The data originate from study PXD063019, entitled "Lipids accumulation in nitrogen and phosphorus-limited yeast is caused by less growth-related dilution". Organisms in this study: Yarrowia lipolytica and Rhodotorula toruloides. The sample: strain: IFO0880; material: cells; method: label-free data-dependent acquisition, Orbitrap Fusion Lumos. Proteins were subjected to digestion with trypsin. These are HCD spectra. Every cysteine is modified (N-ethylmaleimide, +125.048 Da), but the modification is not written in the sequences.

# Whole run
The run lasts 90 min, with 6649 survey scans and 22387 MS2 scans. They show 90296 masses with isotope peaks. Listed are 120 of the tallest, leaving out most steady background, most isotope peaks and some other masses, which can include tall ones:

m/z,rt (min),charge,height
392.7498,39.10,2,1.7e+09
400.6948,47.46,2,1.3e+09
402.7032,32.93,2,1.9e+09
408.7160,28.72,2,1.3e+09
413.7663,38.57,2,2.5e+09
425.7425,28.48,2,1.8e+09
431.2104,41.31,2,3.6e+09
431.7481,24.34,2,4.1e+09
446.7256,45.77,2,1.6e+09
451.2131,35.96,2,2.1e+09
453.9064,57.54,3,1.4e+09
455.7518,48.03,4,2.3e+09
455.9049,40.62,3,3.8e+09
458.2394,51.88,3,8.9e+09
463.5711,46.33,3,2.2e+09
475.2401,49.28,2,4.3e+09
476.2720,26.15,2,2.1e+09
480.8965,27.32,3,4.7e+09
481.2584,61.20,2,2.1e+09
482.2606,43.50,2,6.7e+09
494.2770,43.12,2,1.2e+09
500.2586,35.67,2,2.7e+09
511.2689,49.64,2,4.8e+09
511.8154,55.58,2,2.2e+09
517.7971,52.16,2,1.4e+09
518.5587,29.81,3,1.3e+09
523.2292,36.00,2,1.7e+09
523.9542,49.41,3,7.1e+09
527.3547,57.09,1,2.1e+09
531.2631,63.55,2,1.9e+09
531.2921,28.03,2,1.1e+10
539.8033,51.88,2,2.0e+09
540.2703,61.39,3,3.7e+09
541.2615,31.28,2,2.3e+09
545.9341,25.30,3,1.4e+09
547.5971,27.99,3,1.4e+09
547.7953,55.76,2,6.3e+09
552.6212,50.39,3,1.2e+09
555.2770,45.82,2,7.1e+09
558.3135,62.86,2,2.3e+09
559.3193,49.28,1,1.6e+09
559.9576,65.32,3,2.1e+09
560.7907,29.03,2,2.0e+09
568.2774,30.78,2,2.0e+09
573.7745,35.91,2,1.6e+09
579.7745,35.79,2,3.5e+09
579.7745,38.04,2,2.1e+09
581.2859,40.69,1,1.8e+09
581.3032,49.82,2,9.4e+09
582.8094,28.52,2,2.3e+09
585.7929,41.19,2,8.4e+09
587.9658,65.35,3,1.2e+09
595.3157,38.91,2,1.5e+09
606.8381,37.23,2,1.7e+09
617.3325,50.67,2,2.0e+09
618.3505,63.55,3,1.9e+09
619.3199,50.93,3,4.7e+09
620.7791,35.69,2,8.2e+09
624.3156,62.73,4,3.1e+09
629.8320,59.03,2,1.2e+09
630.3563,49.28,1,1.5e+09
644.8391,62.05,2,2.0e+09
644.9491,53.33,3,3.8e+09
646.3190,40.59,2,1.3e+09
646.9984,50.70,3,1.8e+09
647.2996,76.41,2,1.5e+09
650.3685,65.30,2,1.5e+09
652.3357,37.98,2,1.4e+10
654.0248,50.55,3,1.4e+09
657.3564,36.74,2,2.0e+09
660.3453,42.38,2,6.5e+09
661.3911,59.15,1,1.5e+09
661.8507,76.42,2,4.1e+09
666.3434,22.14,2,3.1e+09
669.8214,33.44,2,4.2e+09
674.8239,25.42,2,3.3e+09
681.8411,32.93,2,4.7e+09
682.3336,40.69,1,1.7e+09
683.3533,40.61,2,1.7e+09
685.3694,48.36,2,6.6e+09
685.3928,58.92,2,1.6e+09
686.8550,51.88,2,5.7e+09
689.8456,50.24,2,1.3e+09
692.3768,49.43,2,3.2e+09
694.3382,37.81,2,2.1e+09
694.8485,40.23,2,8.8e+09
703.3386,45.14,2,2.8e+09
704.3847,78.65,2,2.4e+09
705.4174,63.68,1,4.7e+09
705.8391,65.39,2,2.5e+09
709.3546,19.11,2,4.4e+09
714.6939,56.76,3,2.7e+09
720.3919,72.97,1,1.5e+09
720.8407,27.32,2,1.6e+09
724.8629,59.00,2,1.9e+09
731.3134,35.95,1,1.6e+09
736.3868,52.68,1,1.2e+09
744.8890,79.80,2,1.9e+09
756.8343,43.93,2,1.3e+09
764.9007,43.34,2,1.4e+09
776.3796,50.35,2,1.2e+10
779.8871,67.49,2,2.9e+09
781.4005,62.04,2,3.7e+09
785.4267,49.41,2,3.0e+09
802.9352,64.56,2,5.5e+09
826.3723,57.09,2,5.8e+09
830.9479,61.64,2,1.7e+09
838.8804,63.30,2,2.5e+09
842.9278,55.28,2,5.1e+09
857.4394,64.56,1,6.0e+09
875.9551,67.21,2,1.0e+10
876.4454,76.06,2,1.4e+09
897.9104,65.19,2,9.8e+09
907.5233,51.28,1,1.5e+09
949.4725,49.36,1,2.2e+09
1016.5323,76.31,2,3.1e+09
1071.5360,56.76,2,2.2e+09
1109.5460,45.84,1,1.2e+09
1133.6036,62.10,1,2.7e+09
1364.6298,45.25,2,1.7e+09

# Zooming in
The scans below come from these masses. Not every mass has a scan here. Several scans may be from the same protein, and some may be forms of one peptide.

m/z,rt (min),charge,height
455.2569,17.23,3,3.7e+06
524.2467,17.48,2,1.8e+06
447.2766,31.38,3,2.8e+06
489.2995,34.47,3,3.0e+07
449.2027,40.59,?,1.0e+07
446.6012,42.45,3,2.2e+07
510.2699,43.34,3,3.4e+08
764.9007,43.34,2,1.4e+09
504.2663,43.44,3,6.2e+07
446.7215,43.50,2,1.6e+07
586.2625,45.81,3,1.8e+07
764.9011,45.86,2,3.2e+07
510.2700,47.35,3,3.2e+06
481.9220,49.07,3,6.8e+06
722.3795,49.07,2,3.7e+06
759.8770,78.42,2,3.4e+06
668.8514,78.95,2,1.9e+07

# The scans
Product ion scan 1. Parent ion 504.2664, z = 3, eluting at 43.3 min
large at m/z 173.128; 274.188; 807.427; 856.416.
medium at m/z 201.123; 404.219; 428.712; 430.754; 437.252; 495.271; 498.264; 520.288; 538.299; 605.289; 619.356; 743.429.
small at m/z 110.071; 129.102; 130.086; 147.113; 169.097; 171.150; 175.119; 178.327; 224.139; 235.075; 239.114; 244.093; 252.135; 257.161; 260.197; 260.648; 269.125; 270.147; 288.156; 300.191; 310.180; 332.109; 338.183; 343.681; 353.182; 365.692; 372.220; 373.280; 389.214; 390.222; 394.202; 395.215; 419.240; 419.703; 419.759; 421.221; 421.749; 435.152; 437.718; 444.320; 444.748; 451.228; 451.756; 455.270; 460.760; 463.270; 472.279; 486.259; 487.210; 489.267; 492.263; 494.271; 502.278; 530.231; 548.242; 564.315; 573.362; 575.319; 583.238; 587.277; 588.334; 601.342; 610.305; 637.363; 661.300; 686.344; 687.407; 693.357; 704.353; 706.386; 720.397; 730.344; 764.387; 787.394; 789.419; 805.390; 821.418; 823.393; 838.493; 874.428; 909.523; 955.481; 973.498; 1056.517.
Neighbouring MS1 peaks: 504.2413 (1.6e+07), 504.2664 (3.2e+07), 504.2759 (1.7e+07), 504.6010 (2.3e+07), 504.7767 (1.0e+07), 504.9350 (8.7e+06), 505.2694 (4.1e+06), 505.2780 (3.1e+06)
Explained peaks: 175.119 -> y1 +R; 274.188 -> y2 +V; 389.214 -> y3 +D; 605.289 -> y5 +TD; 704.353 -> y6 +V; 787.394 -> y7 +T[-18.0106]; 394.202 -> y7++; 874.428 -> y8 +S; 437.718 -> y8++; 973.498 -> y9 +V; 239.114 -> b2 +HT; 338.183 -> b3 +V; 437.252 -> b4 +V; 538.299 -> b5 +T; 637.363 -> b6 +V; 807.427 -> b8 +ST[-18.0106]; 404.219 -> b8++; 257.161 -> y2-NH3; 487.210 -> y4-NH3; 587.277 -> y5-H2O; 686.344 -> y6-H2O; 343.681 -> y6-H2O++; 856.416 -> y8-H2O; 428.712 -> y8-H2O++; 955.481 -> y9-H2O; 419.240 -> b4-H2O; 520.288 -> b5-H2O; 260.648 -> b5-H2O++; 619.356 -> b6-H2O; 310.180 -> b6-H2O++; 706.386 -> b7-H2O; 789.419 -> b8-H2O; 395.215 -> b8-H2O++; 444.748 -> b9-H2O++; 495.271 -> b10-H2O++; 610.305 -> b12-H2O++; 498.264 -> prec-H2O+++; 173.128 -> internal TV-CO; 201.123 -> internal TV; 252.135 -> internal VST[-18.0106]-H2O; 270.147 -> internal VST[-18.0106]; 288.156 -> internal TVS; 300.191 -> internal TVV; 332.109 -> internal TDD; 110.071 -> immonium H
What it could be:
#1 HTVVTVST[-18.0106]VTDDVR	85%
#2 something else	15%
Protein: 60S ribosomal protein l18 (Rt10032_c12g4689, A0A511KJW4)

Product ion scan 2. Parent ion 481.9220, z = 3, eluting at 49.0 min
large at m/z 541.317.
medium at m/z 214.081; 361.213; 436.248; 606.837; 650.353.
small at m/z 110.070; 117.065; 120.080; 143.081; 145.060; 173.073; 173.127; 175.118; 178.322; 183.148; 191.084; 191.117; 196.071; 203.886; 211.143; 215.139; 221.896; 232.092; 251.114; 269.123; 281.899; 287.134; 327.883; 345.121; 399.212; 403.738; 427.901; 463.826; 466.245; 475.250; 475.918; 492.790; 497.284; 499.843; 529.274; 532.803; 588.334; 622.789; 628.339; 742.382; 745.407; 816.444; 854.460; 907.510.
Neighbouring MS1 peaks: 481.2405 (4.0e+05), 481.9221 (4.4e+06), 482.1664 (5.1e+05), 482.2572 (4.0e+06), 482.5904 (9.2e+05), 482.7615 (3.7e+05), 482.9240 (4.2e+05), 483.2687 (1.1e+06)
Explained peaks: 175.118 -> y1 +R; 497.284 -> y4 +PPQ; 436.248 -> y7++ +AFR; 492.790 -> y8++ +I; 541.317 -> y9++ +P; 606.837 -> y10++ +M; 650.353 -> y11++ +S; 145.060 -> b2 +GS; 232.092 -> b3 +S; 854.460 -> y7-NH3; 532.803 -> y9-NH3++; 214.081 -> b3-H2O; 345.121 -> b4-H2O; 117.065 -> a2; 475.918 -> prec-H2O+++; 183.148 -> internal PI-CO; 211.143 -> internal PI; 120.080 -> immonium F
What it could be:
#1 GSSMPIAFRPPQR	99%
Protein: Transcription elongation factor SPT5 (FGENESH: predicted gene_1.697, A0A0K3CCG1)

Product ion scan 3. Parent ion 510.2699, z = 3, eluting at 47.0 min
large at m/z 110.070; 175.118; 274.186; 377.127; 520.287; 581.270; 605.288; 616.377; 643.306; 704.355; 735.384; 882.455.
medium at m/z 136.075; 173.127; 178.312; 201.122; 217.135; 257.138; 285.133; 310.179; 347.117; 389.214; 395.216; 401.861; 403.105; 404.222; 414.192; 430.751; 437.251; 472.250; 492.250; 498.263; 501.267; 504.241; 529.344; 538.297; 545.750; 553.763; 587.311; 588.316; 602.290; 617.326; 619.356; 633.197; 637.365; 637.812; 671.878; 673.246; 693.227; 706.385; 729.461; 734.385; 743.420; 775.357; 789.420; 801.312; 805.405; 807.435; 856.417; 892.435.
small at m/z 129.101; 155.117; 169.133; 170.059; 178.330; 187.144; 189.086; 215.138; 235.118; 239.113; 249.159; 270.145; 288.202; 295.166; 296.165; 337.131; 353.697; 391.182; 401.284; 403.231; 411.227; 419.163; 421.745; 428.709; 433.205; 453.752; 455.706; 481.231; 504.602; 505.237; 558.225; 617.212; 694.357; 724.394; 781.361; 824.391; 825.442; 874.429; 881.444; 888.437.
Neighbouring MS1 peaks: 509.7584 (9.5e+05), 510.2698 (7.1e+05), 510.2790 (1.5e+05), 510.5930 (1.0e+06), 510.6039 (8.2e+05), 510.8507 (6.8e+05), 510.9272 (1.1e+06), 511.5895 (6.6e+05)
Against scan 1, the neutral mass is about 18.01 Da heavier. The peaks in common include scan 1's b4, b5, b6, y1, y2, y3, y5 and y6. Shifted by that mass: scan 1's b8 to 825.442, y7 to 805.405, y8 to 892.435.
Explained peaks: 175.118 -> y1 +R; 274.186 -> y2 +V; 389.214 -> y3 +D; 504.241 -> y4 +D; 605.288 -> y5 +T; 704.355 -> y6 +V; 805.405 -> y7 +T; 892.435 -> y8 +S; 239.113 -> b2 +HT; 437.251 -> b4 +VV; 538.297 -> b5 +T; 637.365 -> b6 +V; 724.394 -> b7 +S; 825.442 -> b8 +T; 874.429 -> y8-H2O; 587.311 -> y11-H2O++; 520.287 -> b5-H2O; 619.356 -> b6-H2O; 310.179 -> b6-H2O++; 706.385 -> b7-H2O; 353.697 -> b7-H2O++; 807.435 -> b8-H2O; 404.222 -> b8-H2O++; 453.752 -> b9-H2O++; 110.070 -> immonium H
What it could be:
#1 HTVVTVSTVTDDVR	99%
Protein: 60S ribosomal protein l18 (Rt10032_c12g4689, A0A511KJW4)

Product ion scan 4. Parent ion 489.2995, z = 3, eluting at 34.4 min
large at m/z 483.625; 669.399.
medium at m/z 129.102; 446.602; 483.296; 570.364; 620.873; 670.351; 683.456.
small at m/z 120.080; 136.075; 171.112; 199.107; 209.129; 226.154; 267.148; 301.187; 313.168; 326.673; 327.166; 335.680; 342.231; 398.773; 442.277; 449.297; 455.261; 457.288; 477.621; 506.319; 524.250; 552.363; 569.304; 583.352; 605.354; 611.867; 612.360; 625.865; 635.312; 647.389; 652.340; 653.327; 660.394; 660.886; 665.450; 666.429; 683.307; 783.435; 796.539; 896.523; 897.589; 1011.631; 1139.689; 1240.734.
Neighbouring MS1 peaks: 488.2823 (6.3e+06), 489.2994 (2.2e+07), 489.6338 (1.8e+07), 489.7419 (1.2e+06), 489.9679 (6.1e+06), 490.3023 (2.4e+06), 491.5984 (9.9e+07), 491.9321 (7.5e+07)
Explained peaks: 301.187 -> y3 +GPK; 457.288 -> y4 +R; 683.456 -> y6 +LL; 342.231 -> y6++; 796.539 -> y7 +L; 398.773 -> y7++; 897.589 -> y8 +T; 449.297 -> y8++; 1011.631 -> y9 +N; 506.319 -> y9++; 1139.689 -> y11 +GA; 1240.734 -> y12 +T; 620.873 -> y12++; 669.399 -> y13++ +P; 446.602 -> y13+++; 226.154 -> b2 +KP; 455.261 -> b5 +TGA; 569.304 -> b6 +N; 670.351 -> b7 +T; 335.680 -> b7++; 783.435 -> b8 +L; 896.523 -> b9 +L; 583.352 -> b11++ +LR; 611.867 -> b12++ +G; 660.394 -> b13++ +P; 129.102 -> y1-H2O; 666.429 -> y6-NH3; 612.360 -> y12-NH3++; 660.886 -> y13-NH3++; 209.129 -> b2-NH3; 652.340 -> b7-H2O; 653.327 -> b7-NH3; 326.673 -> b7-H2O++; 327.166 -> b7-NH3++; 483.296 -> prec-H2O+++; 483.625 -> prec-NH3+++; 171.112 -> internal PT-CO; 199.107 -> internal PT
What it could be:
#1 KPTGANTLLLRGPK	99%
Protein: 60S ribosomal protein l18 (Rt10032_c12g4689, A0A511KJW4)

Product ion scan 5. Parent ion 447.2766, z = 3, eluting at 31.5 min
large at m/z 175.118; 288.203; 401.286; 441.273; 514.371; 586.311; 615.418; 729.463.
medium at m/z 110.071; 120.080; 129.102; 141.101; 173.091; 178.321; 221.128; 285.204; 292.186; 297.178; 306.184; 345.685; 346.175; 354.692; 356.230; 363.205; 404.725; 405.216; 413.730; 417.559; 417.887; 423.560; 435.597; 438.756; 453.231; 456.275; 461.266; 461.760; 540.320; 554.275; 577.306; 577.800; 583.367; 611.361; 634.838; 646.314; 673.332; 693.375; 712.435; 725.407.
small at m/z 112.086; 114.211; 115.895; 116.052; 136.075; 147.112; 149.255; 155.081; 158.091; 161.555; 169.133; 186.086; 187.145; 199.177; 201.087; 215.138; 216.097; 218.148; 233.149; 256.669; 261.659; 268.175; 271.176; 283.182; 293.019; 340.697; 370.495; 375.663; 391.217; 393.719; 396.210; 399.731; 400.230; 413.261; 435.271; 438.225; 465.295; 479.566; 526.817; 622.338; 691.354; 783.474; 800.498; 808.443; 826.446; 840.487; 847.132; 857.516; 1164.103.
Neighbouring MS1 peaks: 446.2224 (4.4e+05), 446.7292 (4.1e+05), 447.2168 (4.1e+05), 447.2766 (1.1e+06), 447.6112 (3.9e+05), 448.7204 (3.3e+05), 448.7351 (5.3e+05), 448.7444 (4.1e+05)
Explained peaks: 175.118 -> y1 +R; 288.203 -> y2 +L; 401.286 -> y3 +L; 514.371 -> y4 +L; 615.418 -> y5 +T; 729.463 -> y6 +N; 800.498 -> y7 +A; 857.516 -> y8 +G; 285.204 -> b2 +RK; 540.320 -> b5 +PTG; 611.361 -> b6 +A; 306.184 -> b6++; 725.407 -> b7 +N; 363.205 -> b7++; 826.446 -> b8 +T; 413.730 -> b8++; 526.817 -> b10++ +LL; 158.091 -> y1-NH3; 271.176 -> y2-NH3; 712.435 -> y6-NH3; 356.230 -> y6-H2O++; 783.474 -> y7-NH3; 840.487 -> y8-NH3; 268.175 -> b2-NH3; 465.295 -> b4-H2O; 233.149 -> b4-H2O++; 261.659 -> b5-H2O++; 297.178 -> b6-H2O++; 354.692 -> b7-NH3++; 808.443 -> b8-H2O; 404.725 -> b8-H2O++; 405.216 -> b8-NH3++; 461.266 -> b9-H2O++; 461.760 -> b9-NH3++; 583.367 -> a6; 441.273 -> prec-H2O+++; 186.086 -> internal AN; 187.145 -> internal TL-CO; 215.138 -> internal TL; 216.097 -> internal NT; 112.086 -> immonium R-NH3
What it could be:
#1 RKPTGANTLLLR	99%
Protein: 60S ribosomal protein l18 (Rt10032_c12g4689, A0A511KJW4)

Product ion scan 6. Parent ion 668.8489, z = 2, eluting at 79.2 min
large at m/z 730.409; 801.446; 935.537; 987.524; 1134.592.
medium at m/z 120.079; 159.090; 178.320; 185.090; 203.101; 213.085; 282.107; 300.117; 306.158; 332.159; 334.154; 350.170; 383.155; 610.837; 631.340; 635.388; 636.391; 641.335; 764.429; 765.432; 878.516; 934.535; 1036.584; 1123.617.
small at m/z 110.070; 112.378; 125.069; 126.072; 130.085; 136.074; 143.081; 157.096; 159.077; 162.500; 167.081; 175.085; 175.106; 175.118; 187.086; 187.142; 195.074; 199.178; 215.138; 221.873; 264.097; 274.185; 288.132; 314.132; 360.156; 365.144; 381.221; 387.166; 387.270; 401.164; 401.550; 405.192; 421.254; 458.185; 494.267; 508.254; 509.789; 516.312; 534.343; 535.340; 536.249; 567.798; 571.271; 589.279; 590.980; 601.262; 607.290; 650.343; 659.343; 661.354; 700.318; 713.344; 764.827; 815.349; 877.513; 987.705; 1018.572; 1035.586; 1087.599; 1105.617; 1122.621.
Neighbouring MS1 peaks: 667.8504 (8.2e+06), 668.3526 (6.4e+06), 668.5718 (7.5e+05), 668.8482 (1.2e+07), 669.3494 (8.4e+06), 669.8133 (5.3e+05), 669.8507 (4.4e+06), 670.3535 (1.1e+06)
Explained peaks: 175.118 -> y1 +R; 274.185 -> y2 +V; 387.270 -> y3 +I; 516.312 -> y4 +E; 631.340 -> y5 +D; 730.409 -> y6 +V; 801.446 -> y7 +A; 987.524 -> y8 +W; 494.267 -> y8++; 1134.592 -> y9 +F; 567.798 -> y9++; 203.101 -> b2 +TT; 350.170 -> b3 +F; 536.249 -> b4 +W; 607.290 -> b5 +A; 185.090 -> b2-H2O; 332.159 -> b3-H2O; 589.279 -> b5-H2O; 175.106 -> a2; 508.254 -> a4; 306.158 -> internal FW-CO; 334.154 -> internal FW; 405.192 -> internal FWA; 120.079 -> immonium F; 159.090 -> immonium W
What it could be:
#1 TTFWAVDEIVR	99%
Protein: Dolichyl-phosphate-mannose--protein mannosyltransferase (AAT19DRAFT_12121, A0A2T0AFD7)
Probable co-eluting peptide: DPSTGLETLFVR [z=2] - 213.085 -> b2; 300.117 -> b3; 401.164 -> b4; 421.254 -> y3; 458.185 -> b5; 571.271 -> b6; 635.388 -> y5; 700.318 -> b7; 764.429 -> y6; 877.513 -> y7; 934.535 -> y8; 1035.586 -> y9

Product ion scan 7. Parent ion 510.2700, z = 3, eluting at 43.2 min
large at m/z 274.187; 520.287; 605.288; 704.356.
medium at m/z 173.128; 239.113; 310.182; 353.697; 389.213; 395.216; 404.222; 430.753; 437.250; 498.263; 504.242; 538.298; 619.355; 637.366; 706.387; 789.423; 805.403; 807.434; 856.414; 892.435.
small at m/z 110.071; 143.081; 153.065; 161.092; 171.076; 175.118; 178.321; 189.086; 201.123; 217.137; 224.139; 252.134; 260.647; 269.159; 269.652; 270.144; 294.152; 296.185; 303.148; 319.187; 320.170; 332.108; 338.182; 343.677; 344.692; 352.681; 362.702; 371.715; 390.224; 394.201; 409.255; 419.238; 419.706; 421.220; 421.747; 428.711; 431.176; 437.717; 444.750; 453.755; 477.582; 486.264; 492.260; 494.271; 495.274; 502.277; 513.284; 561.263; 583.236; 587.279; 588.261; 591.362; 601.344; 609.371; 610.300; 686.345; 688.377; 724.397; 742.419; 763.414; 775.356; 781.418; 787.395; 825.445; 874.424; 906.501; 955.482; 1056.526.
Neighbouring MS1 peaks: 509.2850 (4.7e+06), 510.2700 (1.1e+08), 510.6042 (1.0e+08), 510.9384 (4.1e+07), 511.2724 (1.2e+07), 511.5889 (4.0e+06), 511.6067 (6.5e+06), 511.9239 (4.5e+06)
The same precursor as scan 3, but 4 min earlier. The peaks in common include that scan's y1, y2, y3, y4, y5, y6, y7 and y8.
Explained peaks: 175.118 -> y1 +R; 274.187 -> y2 +V; 389.213 -> y3 +D; 504.242 -> y4 +D; 605.288 -> y5 +T; 303.148 -> y5++; 704.356 -> y6 +V; 352.681 -> y6++; 805.403 -> y7 +T; 892.435 -> y8 +S; 239.113 -> b2 +HT; 338.182 -> b3 +V; 437.250 -> b4 +V; 538.298 -> b5 +T; 269.652 -> b5++; 637.366 -> b6 +V; 319.187 -> b6++; 724.397 -> b7 +S; 362.702 -> b7++; 825.445 -> b8 +T; 513.284 -> b10++ +VT; 587.279 -> y5-H2O; 588.261 -> y5-NH3; 686.345 -> y6-H2O; 343.677 -> y6-H2O++; 787.395 -> y7-H2O; 394.201 -> y7-H2O++; 874.424 -> y8-H2O; 437.717 -> y8-H2O++; 320.170 -> b3-H2O; 419.238 -> b4-H2O; 520.287 -> b5-H2O; 260.647 -> b5-H2O++; 619.355 -> b6-H2O; 706.387 -> b7-H2O; 353.697 -> b7-H2O++; 807.434 -> b8-H2O; 404.222 -> b8-H2O++; 906.501 -> b9-H2O; 453.755 -> b9-H2O++; 409.255 -> a4; 609.371 -> a6; 161.092 -> internal ST-CO; 171.076 -> internal ST-H2O; 173.128 -> internal TV-CO; 189.086 -> internal ST; 201.123 -> internal TV; 332.108 -> internal TDD; 431.176 -> internal VTDD; 110.071 -> immonium H
What it could be:
#1 HTVVTVSTVTDDVR	99%
Protein: 60S ribosomal protein l18 (Rt10032_c12g4689, A0A511KJW4)

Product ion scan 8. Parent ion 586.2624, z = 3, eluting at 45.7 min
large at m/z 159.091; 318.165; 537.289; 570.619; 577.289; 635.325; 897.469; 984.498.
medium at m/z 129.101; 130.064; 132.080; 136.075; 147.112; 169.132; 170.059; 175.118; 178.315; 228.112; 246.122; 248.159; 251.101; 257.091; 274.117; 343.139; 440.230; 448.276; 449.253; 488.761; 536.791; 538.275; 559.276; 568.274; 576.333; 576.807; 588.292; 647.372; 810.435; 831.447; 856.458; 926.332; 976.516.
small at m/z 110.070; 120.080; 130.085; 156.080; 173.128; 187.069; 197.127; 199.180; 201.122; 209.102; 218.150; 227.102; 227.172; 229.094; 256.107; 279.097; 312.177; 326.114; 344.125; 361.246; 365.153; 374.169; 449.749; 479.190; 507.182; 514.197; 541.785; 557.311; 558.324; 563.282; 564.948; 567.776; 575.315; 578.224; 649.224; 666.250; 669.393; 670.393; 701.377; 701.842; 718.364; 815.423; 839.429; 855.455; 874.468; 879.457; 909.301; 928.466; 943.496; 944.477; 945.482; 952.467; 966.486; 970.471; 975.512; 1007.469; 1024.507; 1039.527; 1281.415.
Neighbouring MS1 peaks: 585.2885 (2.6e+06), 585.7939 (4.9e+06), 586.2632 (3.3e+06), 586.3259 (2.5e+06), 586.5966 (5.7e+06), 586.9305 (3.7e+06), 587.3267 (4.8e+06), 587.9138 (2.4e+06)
Explained peaks: 175.118 -> y1 +R; 312.177 -> y2 +H; 538.275 -> y4 +PE; 635.325 -> y5 +P; 318.165 -> y5++; 831.447 -> y7 +PV; 274.117 -> b2 +WS; 666.250 -> b5 +NYD; 926.332 -> b7 +ME; 256.107 -> b2-H2O; 649.224 -> b5-NH3; 909.301 -> b7-NH3; 246.122 -> a2; 110.070 -> immonium H; 136.075 -> immonium Y; 159.091 -> immonium W
What it could be:
#1 WSNYDMEPVPPEHR	95%
Protein: RHTO0S11e03730g1_1 (RHTO0S_11e03730g, A0A061BCY4)

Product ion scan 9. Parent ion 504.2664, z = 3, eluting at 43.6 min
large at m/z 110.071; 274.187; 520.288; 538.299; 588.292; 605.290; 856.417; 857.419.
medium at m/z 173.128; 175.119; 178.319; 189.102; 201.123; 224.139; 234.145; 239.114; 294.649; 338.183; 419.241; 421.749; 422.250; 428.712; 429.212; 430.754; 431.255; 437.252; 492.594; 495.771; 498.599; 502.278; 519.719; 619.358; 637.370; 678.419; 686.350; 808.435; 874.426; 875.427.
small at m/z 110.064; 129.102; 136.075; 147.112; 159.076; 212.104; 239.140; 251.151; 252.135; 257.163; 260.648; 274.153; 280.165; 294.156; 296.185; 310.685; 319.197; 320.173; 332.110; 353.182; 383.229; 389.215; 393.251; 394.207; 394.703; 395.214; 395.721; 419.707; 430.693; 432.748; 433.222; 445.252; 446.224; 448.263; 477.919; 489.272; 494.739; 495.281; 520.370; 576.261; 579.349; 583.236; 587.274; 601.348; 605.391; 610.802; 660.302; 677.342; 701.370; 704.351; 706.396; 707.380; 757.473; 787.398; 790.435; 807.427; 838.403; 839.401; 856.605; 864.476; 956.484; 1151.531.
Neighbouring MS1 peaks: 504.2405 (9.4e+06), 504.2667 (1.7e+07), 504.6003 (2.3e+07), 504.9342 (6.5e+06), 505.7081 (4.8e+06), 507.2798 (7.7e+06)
The same precursor as scan 1 and at about the same time. The peaks in common include scan 1's y1, y2, y3, y5, y6, y7, y7++ and y8.
Explained peaks: 175.119 -> y1 +R; 274.187 -> y2 +V; 389.215 -> y3 +D; 605.290 -> y5 +TD; 704.351 -> y6 +V; 787.398 -> y7 +T[-18.0106]; 394.207 -> y7++; 874.426 -> y8 +S; 239.114 -> b2 +HT; 338.183 -> b3 +V; 437.252 -> b4 +V; 538.299 -> b5 +T; 637.370 -> b6 +V; 807.427 -> b8 +ST[-18.0106]; 257.163 -> y2-NH3; 587.274 -> y5-H2O; 686.350 -> y6-H2O; 856.417 -> y8-H2O; 428.712 -> y8-H2O++; 956.484 -> y9-NH3; 320.173 -> b3-H2O; 419.241 -> b4-H2O; 520.288 -> b5-H2O; 260.648 -> b5-H2O++; 619.358 -> b6-H2O; 706.396 -> b7-H2O; 395.214 -> b8-H2O++; 495.281 -> b10-H2O++; 498.599 -> prec-NH3+++; 173.128 -> internal TV-CO; 201.123 -> internal TV; 332.110 -> internal TDD; 110.071 -> immonium H; 429.212 -> y8-H2O++ isotope; 857.419 -> y8-H2O isotope
What it could be:
#1 HTVVTVST[-18.0106]VTDDVR	80%
#2 HTVVTVS[-18.0106]TVTDDVR	5%
#3 something else	15%
Positional isomers that this scan does not fully resolve.
Protein: 60S ribosomal protein l18 (Rt10032_c12g4689, A0A511KJW4)

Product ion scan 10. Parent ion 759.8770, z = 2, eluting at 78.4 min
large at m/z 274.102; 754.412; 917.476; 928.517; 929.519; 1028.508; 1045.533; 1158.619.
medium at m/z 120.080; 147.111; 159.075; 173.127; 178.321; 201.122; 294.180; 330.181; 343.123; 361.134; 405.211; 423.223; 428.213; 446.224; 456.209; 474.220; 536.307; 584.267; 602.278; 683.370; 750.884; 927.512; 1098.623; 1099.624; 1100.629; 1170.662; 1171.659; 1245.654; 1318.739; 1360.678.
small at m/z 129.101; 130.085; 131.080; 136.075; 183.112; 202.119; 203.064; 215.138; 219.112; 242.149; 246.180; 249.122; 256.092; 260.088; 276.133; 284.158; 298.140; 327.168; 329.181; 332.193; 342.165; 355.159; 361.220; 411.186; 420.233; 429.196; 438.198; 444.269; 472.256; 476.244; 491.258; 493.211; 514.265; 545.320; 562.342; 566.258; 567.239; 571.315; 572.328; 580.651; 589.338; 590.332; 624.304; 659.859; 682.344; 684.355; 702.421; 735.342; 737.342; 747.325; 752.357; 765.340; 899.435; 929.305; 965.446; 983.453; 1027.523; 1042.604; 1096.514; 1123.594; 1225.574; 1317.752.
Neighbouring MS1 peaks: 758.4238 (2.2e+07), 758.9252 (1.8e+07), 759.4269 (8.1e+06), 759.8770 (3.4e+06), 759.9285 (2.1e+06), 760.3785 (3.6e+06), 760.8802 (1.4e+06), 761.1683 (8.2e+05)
Explained peaks: 147.111 -> y1 +K; 294.180 -> y2 +F; 423.223 -> y3 +E; 536.307 -> y4 +I; 683.370 -> y5 +F; 754.412 -> y6 +A; 917.476 -> y7 +Y; 1045.533 -> y8 +Q; 1158.619 -> y9 +L; 1245.654 -> y10 +S; 1360.678 -> y11 +D; 159.075 -> b2 +TG; 274.102 -> b3 +D; 361.134 -> b4 +S; 474.220 -> b5 +L; 602.278 -> b6 +Q; 765.340 -> b7 +Y; 983.453 -> b9 +AF; 1096.514 -> b10 +I; 1225.574 -> b11 +E; 129.101 -> y1-H2O; 130.085 -> y1-NH3; 405.211 -> y3-H2O; 1027.523 -> y8-H2O; 1028.508 -> y8-NH3; 514.265 -> y8-H2O++; 256.092 -> b3-H2O; 343.123 -> b4-H2O; 456.209 -> b5-H2O; 584.267 -> b6-H2O; 747.325 -> b7-H2O; 965.446 -> b9-H2O; 131.080 -> a2; 446.224 -> a5; 737.342 -> a7; 173.127 -> internal SL-CO; 183.112 -> internal SL-H2O; 201.122 -> internal SL; 203.064 -> internal DS; 219.112 -> internal AF; 242.149 -> internal LQ; 260.088 -> internal GDS; 329.181 -> internal SLQ; 120.080 -> immonium F; 136.075 -> immonium Y
What it could be:
#1 TGDSLQYAFIEFK	99%
Protein: Peptidyl-prolyl cis-trans isomerase (FGENESH: predicted gene_5.30, A0A0K3CA44)

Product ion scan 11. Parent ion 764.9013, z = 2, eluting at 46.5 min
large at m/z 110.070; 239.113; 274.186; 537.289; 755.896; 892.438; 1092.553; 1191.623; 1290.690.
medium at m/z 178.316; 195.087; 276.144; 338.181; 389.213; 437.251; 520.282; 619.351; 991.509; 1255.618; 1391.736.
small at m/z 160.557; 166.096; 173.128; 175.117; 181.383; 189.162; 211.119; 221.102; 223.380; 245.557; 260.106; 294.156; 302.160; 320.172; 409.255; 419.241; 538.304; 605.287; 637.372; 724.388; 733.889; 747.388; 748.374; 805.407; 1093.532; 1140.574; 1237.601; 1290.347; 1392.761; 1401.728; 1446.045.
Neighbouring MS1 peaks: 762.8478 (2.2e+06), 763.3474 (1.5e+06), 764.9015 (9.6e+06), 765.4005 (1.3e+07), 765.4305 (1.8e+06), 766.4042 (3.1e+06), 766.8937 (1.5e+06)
The same neutral mass as scan 7, in a different charge state, but 3 min later. The peaks in common include scan 7's b6, b7, y1, y2, y3, y5, y7 and y8.
Explained peaks: 175.117 -> y1 +R; 274.186 -> y2 +V; 389.213 -> y3 +D; 605.287 -> y5 +TD; 805.407 -> y7 +TV; 892.438 -> y8 +S; 991.509 -> y9 +V; 1092.553 -> y10 +T; 1191.623 -> y11 +V; 1290.690 -> y12 +V; 1391.736 -> y13 +T; 239.113 -> b2 +HT; 338.181 -> b3 +V; 437.251 -> b4 +V; 538.304 -> b5 +T; 637.372 -> b6 +V; 724.388 -> b7 +S; 1140.574 -> b11; 1255.618 -> b12 +D; 221.102 -> b2-H2O; 320.172 -> b3-H2O; 419.241 -> b4-H2O; 520.282 -> b5-H2O; 619.351 -> b6-H2O; 1237.601 -> b12-H2O; 211.119 -> a2; 409.255 -> a4; 755.896 -> prec-H2O++; 110.070 -> immonium H
What it could be:
#1 HTVVTVSTVTDDVR	99%
Protein: 60S ribosomal protein l18 (Rt10032_c12g4689, A0A511KJW4)

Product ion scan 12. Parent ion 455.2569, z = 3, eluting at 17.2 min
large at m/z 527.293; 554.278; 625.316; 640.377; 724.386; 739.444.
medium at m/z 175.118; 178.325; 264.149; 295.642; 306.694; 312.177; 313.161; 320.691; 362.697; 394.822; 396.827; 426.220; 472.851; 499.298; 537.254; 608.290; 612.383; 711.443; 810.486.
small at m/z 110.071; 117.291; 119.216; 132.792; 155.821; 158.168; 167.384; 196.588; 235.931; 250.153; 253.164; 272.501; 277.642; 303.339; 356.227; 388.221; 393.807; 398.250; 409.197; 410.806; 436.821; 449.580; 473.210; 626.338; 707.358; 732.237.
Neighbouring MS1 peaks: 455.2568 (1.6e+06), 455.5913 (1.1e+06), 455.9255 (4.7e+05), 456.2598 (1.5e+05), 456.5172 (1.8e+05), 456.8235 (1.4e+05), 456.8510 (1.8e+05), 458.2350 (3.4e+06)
Explained peaks: 175.118 -> y1 +R; 312.177 -> y2 +H; 426.220 -> y3 +N; 554.278 -> y4 +Q; 277.642 -> y4++; 625.316 -> y5 +A; 313.161 -> y5++; 724.386 -> y6 +V; 362.697 -> y6++; 398.250 -> b3 +LRQ; 527.293 -> b4 +E; 264.149 -> b4++; 640.377 -> b5 +I; 320.691 -> b5++; 739.444 -> b6 +V; 810.486 -> b7 +A; 409.197 -> y3-NH3; 537.254 -> y4-NH3; 608.290 -> y5-NH3; 707.358 -> y6-NH3; 253.164 -> b2-NH3; 499.298 -> a4; 612.383 -> a5; 449.580 -> prec-NH3+++; 110.071 -> immonium H
What it could be:
#1 LRQEIVAQNHR	99%
Protein: MYB protein (AAT19DRAFT_10266, A0A2T0A063)

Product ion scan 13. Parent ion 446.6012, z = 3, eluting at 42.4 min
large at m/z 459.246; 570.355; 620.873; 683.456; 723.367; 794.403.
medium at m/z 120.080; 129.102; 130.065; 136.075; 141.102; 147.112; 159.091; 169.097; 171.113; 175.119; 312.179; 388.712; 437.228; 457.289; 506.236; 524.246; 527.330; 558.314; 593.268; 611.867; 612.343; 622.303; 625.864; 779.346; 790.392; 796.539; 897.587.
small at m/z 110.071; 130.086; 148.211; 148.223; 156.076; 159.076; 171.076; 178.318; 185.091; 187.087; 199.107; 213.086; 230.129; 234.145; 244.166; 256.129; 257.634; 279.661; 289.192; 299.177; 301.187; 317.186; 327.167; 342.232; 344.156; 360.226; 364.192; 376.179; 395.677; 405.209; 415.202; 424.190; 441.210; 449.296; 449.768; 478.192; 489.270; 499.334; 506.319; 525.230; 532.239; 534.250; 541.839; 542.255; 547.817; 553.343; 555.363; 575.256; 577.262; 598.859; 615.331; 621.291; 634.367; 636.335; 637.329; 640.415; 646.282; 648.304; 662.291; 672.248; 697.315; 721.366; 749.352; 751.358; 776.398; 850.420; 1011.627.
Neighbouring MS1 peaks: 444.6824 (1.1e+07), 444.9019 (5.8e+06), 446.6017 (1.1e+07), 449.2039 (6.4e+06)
Against scan 4, the neutral mass is about 128.09 Da lighter. Shared peaks include that scan's y6, y6++, y7, y8, y8++, y9, y9++ and y12++. Moved by the same mass, divided by the ion's charge: scan 4's b5 to 327.167 (b4 here), b6 to 441.210 (b5 here), b7 to 542.255 (b6 here), b12++ to 547.817 (b11++ here).
Explained peaks: 147.112 -> y1 +K; 244.166 -> y2 +P; 301.187 -> y3 +G; 457.289 -> y4 +R; 683.456 -> y6 +LL; 342.232 -> y6++; 796.539 -> y7 +L; 897.587 -> y8 +T; 449.296 -> y8++; 1011.627 -> y9 +N; 506.319 -> y9++; 541.839 -> y10++ +A; 620.873 -> y12++ +TG; 199.107 -> b2 +PT; 256.129 -> b3 +G; 327.167 -> b4 +A; 441.210 -> b5 +N; 542.255 -> b6 +T; 547.817 -> b11++; 129.102 -> y1-H2O; 130.086 -> y1-NH3; 553.343 -> y5-NH3; 611.867 -> y12-H2O++; 524.246 -> b6-H2O; 525.230 -> b6-NH3; 637.329 -> b7-H2O; 171.113 -> a2; 344.156 -> internal TGAN
What it could be:
#1 PTGANTLLLRGPK	99%
Protein: 60S ribosomal protein l18 (Rt10032_c12g4689, A0A511KJW4)

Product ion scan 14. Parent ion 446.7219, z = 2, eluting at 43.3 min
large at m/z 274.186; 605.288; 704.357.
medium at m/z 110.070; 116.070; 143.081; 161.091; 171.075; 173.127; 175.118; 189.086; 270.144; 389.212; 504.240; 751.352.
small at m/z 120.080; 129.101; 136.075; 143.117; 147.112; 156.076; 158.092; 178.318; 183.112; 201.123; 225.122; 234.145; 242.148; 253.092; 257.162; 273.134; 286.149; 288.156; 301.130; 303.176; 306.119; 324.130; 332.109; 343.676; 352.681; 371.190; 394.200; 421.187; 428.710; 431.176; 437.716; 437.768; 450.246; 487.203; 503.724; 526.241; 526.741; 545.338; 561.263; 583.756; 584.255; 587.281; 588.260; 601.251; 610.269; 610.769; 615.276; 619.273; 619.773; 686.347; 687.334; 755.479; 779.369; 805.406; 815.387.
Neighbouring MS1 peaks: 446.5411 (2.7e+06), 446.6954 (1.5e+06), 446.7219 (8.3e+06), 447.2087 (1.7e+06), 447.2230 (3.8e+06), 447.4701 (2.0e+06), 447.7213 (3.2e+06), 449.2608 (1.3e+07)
Relative to scan 3, this peptide measures about 636.36 Da lighter. Recurring here: that scan's y1, y2, y3, y5, y6 and y7. Shifted by that mass: that scan's b8 to 189.086 (b2 here).
Explained peaks: 175.118 -> y1 +R; 274.186 -> y2 +V; 389.212 -> y3 +D; 605.288 -> y5 +TD; 704.357 -> y6 +V; 352.681 -> y6++; 805.406 -> y7 +T; 189.086 -> b2 +ST; 288.156 -> b3 +V; 158.092 -> y1-NH3; 257.162 -> y2-NH3; 587.281 -> y5-H2O; 588.260 -> y5-NH3; 686.347 -> y6-H2O; 687.334 -> y6-NH3; 343.676 -> y6-H2O++; 394.200 -> y7-H2O++; 171.075 -> b2-H2O; 270.144 -> b3-H2O; 371.190 -> b4-H2O; 601.251 -> b6-H2O; 161.091 -> a2; 437.716 -> prec-H2O++; 173.127 -> internal TV-CO; 183.112 -> internal TV-H2O; 201.123 -> internal TV; 332.109 -> internal TDD; 431.176 -> internal VTDD
What it could be:
#1 STVTDDVR	99%
Protein: 60S ribosomal protein l18 (Rt10032_c12g4689, A0A511KJW4)

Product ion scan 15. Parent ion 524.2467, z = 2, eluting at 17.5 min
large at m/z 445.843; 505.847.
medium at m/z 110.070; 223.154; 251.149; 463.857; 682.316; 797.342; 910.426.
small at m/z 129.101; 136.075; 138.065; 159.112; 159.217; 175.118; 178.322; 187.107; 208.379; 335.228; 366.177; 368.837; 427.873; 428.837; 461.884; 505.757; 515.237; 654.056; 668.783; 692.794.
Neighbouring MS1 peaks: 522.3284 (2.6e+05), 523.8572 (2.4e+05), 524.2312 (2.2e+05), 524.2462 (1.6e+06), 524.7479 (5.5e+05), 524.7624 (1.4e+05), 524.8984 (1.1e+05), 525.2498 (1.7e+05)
Explained peaks: 175.118 -> y1 +R; 682.316 -> y6; 797.342 -> y7 +D; 910.426 -> y8 +L; 251.149 -> b2 +HL; 366.177 -> b3 +D; 223.154 -> a2; 515.237 -> prec-H2O++; 110.070 -> immonium H; 136.075 -> immonium Y
What it could be:
#1 HLDGAESYR	99%
Protein: BY PROTMAP: gi|472587808|gb|EMS25304.1| indole-3-acetaldehyde reductase (NADPH) [Rhodosporidium toruloides NP11] gi|647398869|emb|CDR43119.1| RHTO0S07e08504g1_1 [Rhodosporidium toruloides] (FGENESH: predicted gene_7.284, A0A0K3CGF4)

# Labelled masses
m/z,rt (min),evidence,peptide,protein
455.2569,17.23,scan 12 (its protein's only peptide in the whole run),LRQEIVAQNHR,MYB protein (A0A2T0A063) (rests on one peptide)
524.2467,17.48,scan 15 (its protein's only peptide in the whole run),HLDGAESYR,BY PROTMAP: gi|472587808|gb|EMS25304.1| indole-3-acetaldehyde reductase (NADPH) [Rhodosporidium toruloides NP11] gi|647398869|emb|CDR43119.1| RHTO0S07e08504g1_1 [Rhodosporidium toruloides] (A0A0K3CGF4) (rests on one peptide)
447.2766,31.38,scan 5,RKPTGANTLLLR,60S ribosomal protein l18 (A0A511KJW4)
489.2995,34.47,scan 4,KPTGANTLLLRGPK,60S ribosomal protein l18 (A0A511KJW4)
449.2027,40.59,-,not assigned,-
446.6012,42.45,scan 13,PTGANTLLLRGPK,60S ribosomal protein l18 (A0A511KJW4)
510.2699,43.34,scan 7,HTVVTVSTVTDDVR,60S ribosomal protein l18 (A0A511KJW4)
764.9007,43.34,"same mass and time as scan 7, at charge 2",HTVVTVSTVTDDVR,60S ribosomal protein l18 (A0A511KJW4)
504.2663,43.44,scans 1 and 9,HTVVTVST[-18.0106]VTDDVR,60S ribosomal protein l18 (A0A511KJW4)
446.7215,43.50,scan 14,STVTDDVR,60S ribosomal protein l18 (A0A511KJW4)
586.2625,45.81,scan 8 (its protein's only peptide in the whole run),WSNYDMEPVPPEHR,RHTO0S11e03730g1_1 (A0A061BCY4) (rests on one peptide)
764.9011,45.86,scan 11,HTVVTVSTVTDDVR,60S ribosomal protein l18 (A0A511KJW4)
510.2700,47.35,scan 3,HTVVTVSTVTDDVR,60S ribosomal protein l18 (A0A511KJW4)
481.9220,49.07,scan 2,GSSMPIAFRPPQR,Transcription elongation factor SPT5 (A0A0K3CCG1)
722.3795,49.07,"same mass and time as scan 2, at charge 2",GSSMPIAFRPPQR,Transcription elongation factor SPT5 (A0A0K3CCG1)
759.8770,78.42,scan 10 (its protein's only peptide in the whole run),TGDSLQYAFIEFK,Peptidyl-prolyl cis-trans isomerase (A0A0K3CA44) (rests on one peptide)
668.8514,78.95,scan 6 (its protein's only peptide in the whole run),TTFWAVDEIVR,Dolichyl-phosphate-mannose--protein mannosyltransferase (A0A2T0AFD7) (rests on one peptide)

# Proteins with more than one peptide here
- Scans 1, 3, 4, 5, 7, 9, 11, 13 and 14: 5 peptides of 60S ribosomal protein l18 (Rt10032_c12g4689, A0A511KJW4). These scans cover residues 102-115 and 153-167 of its 208 residues.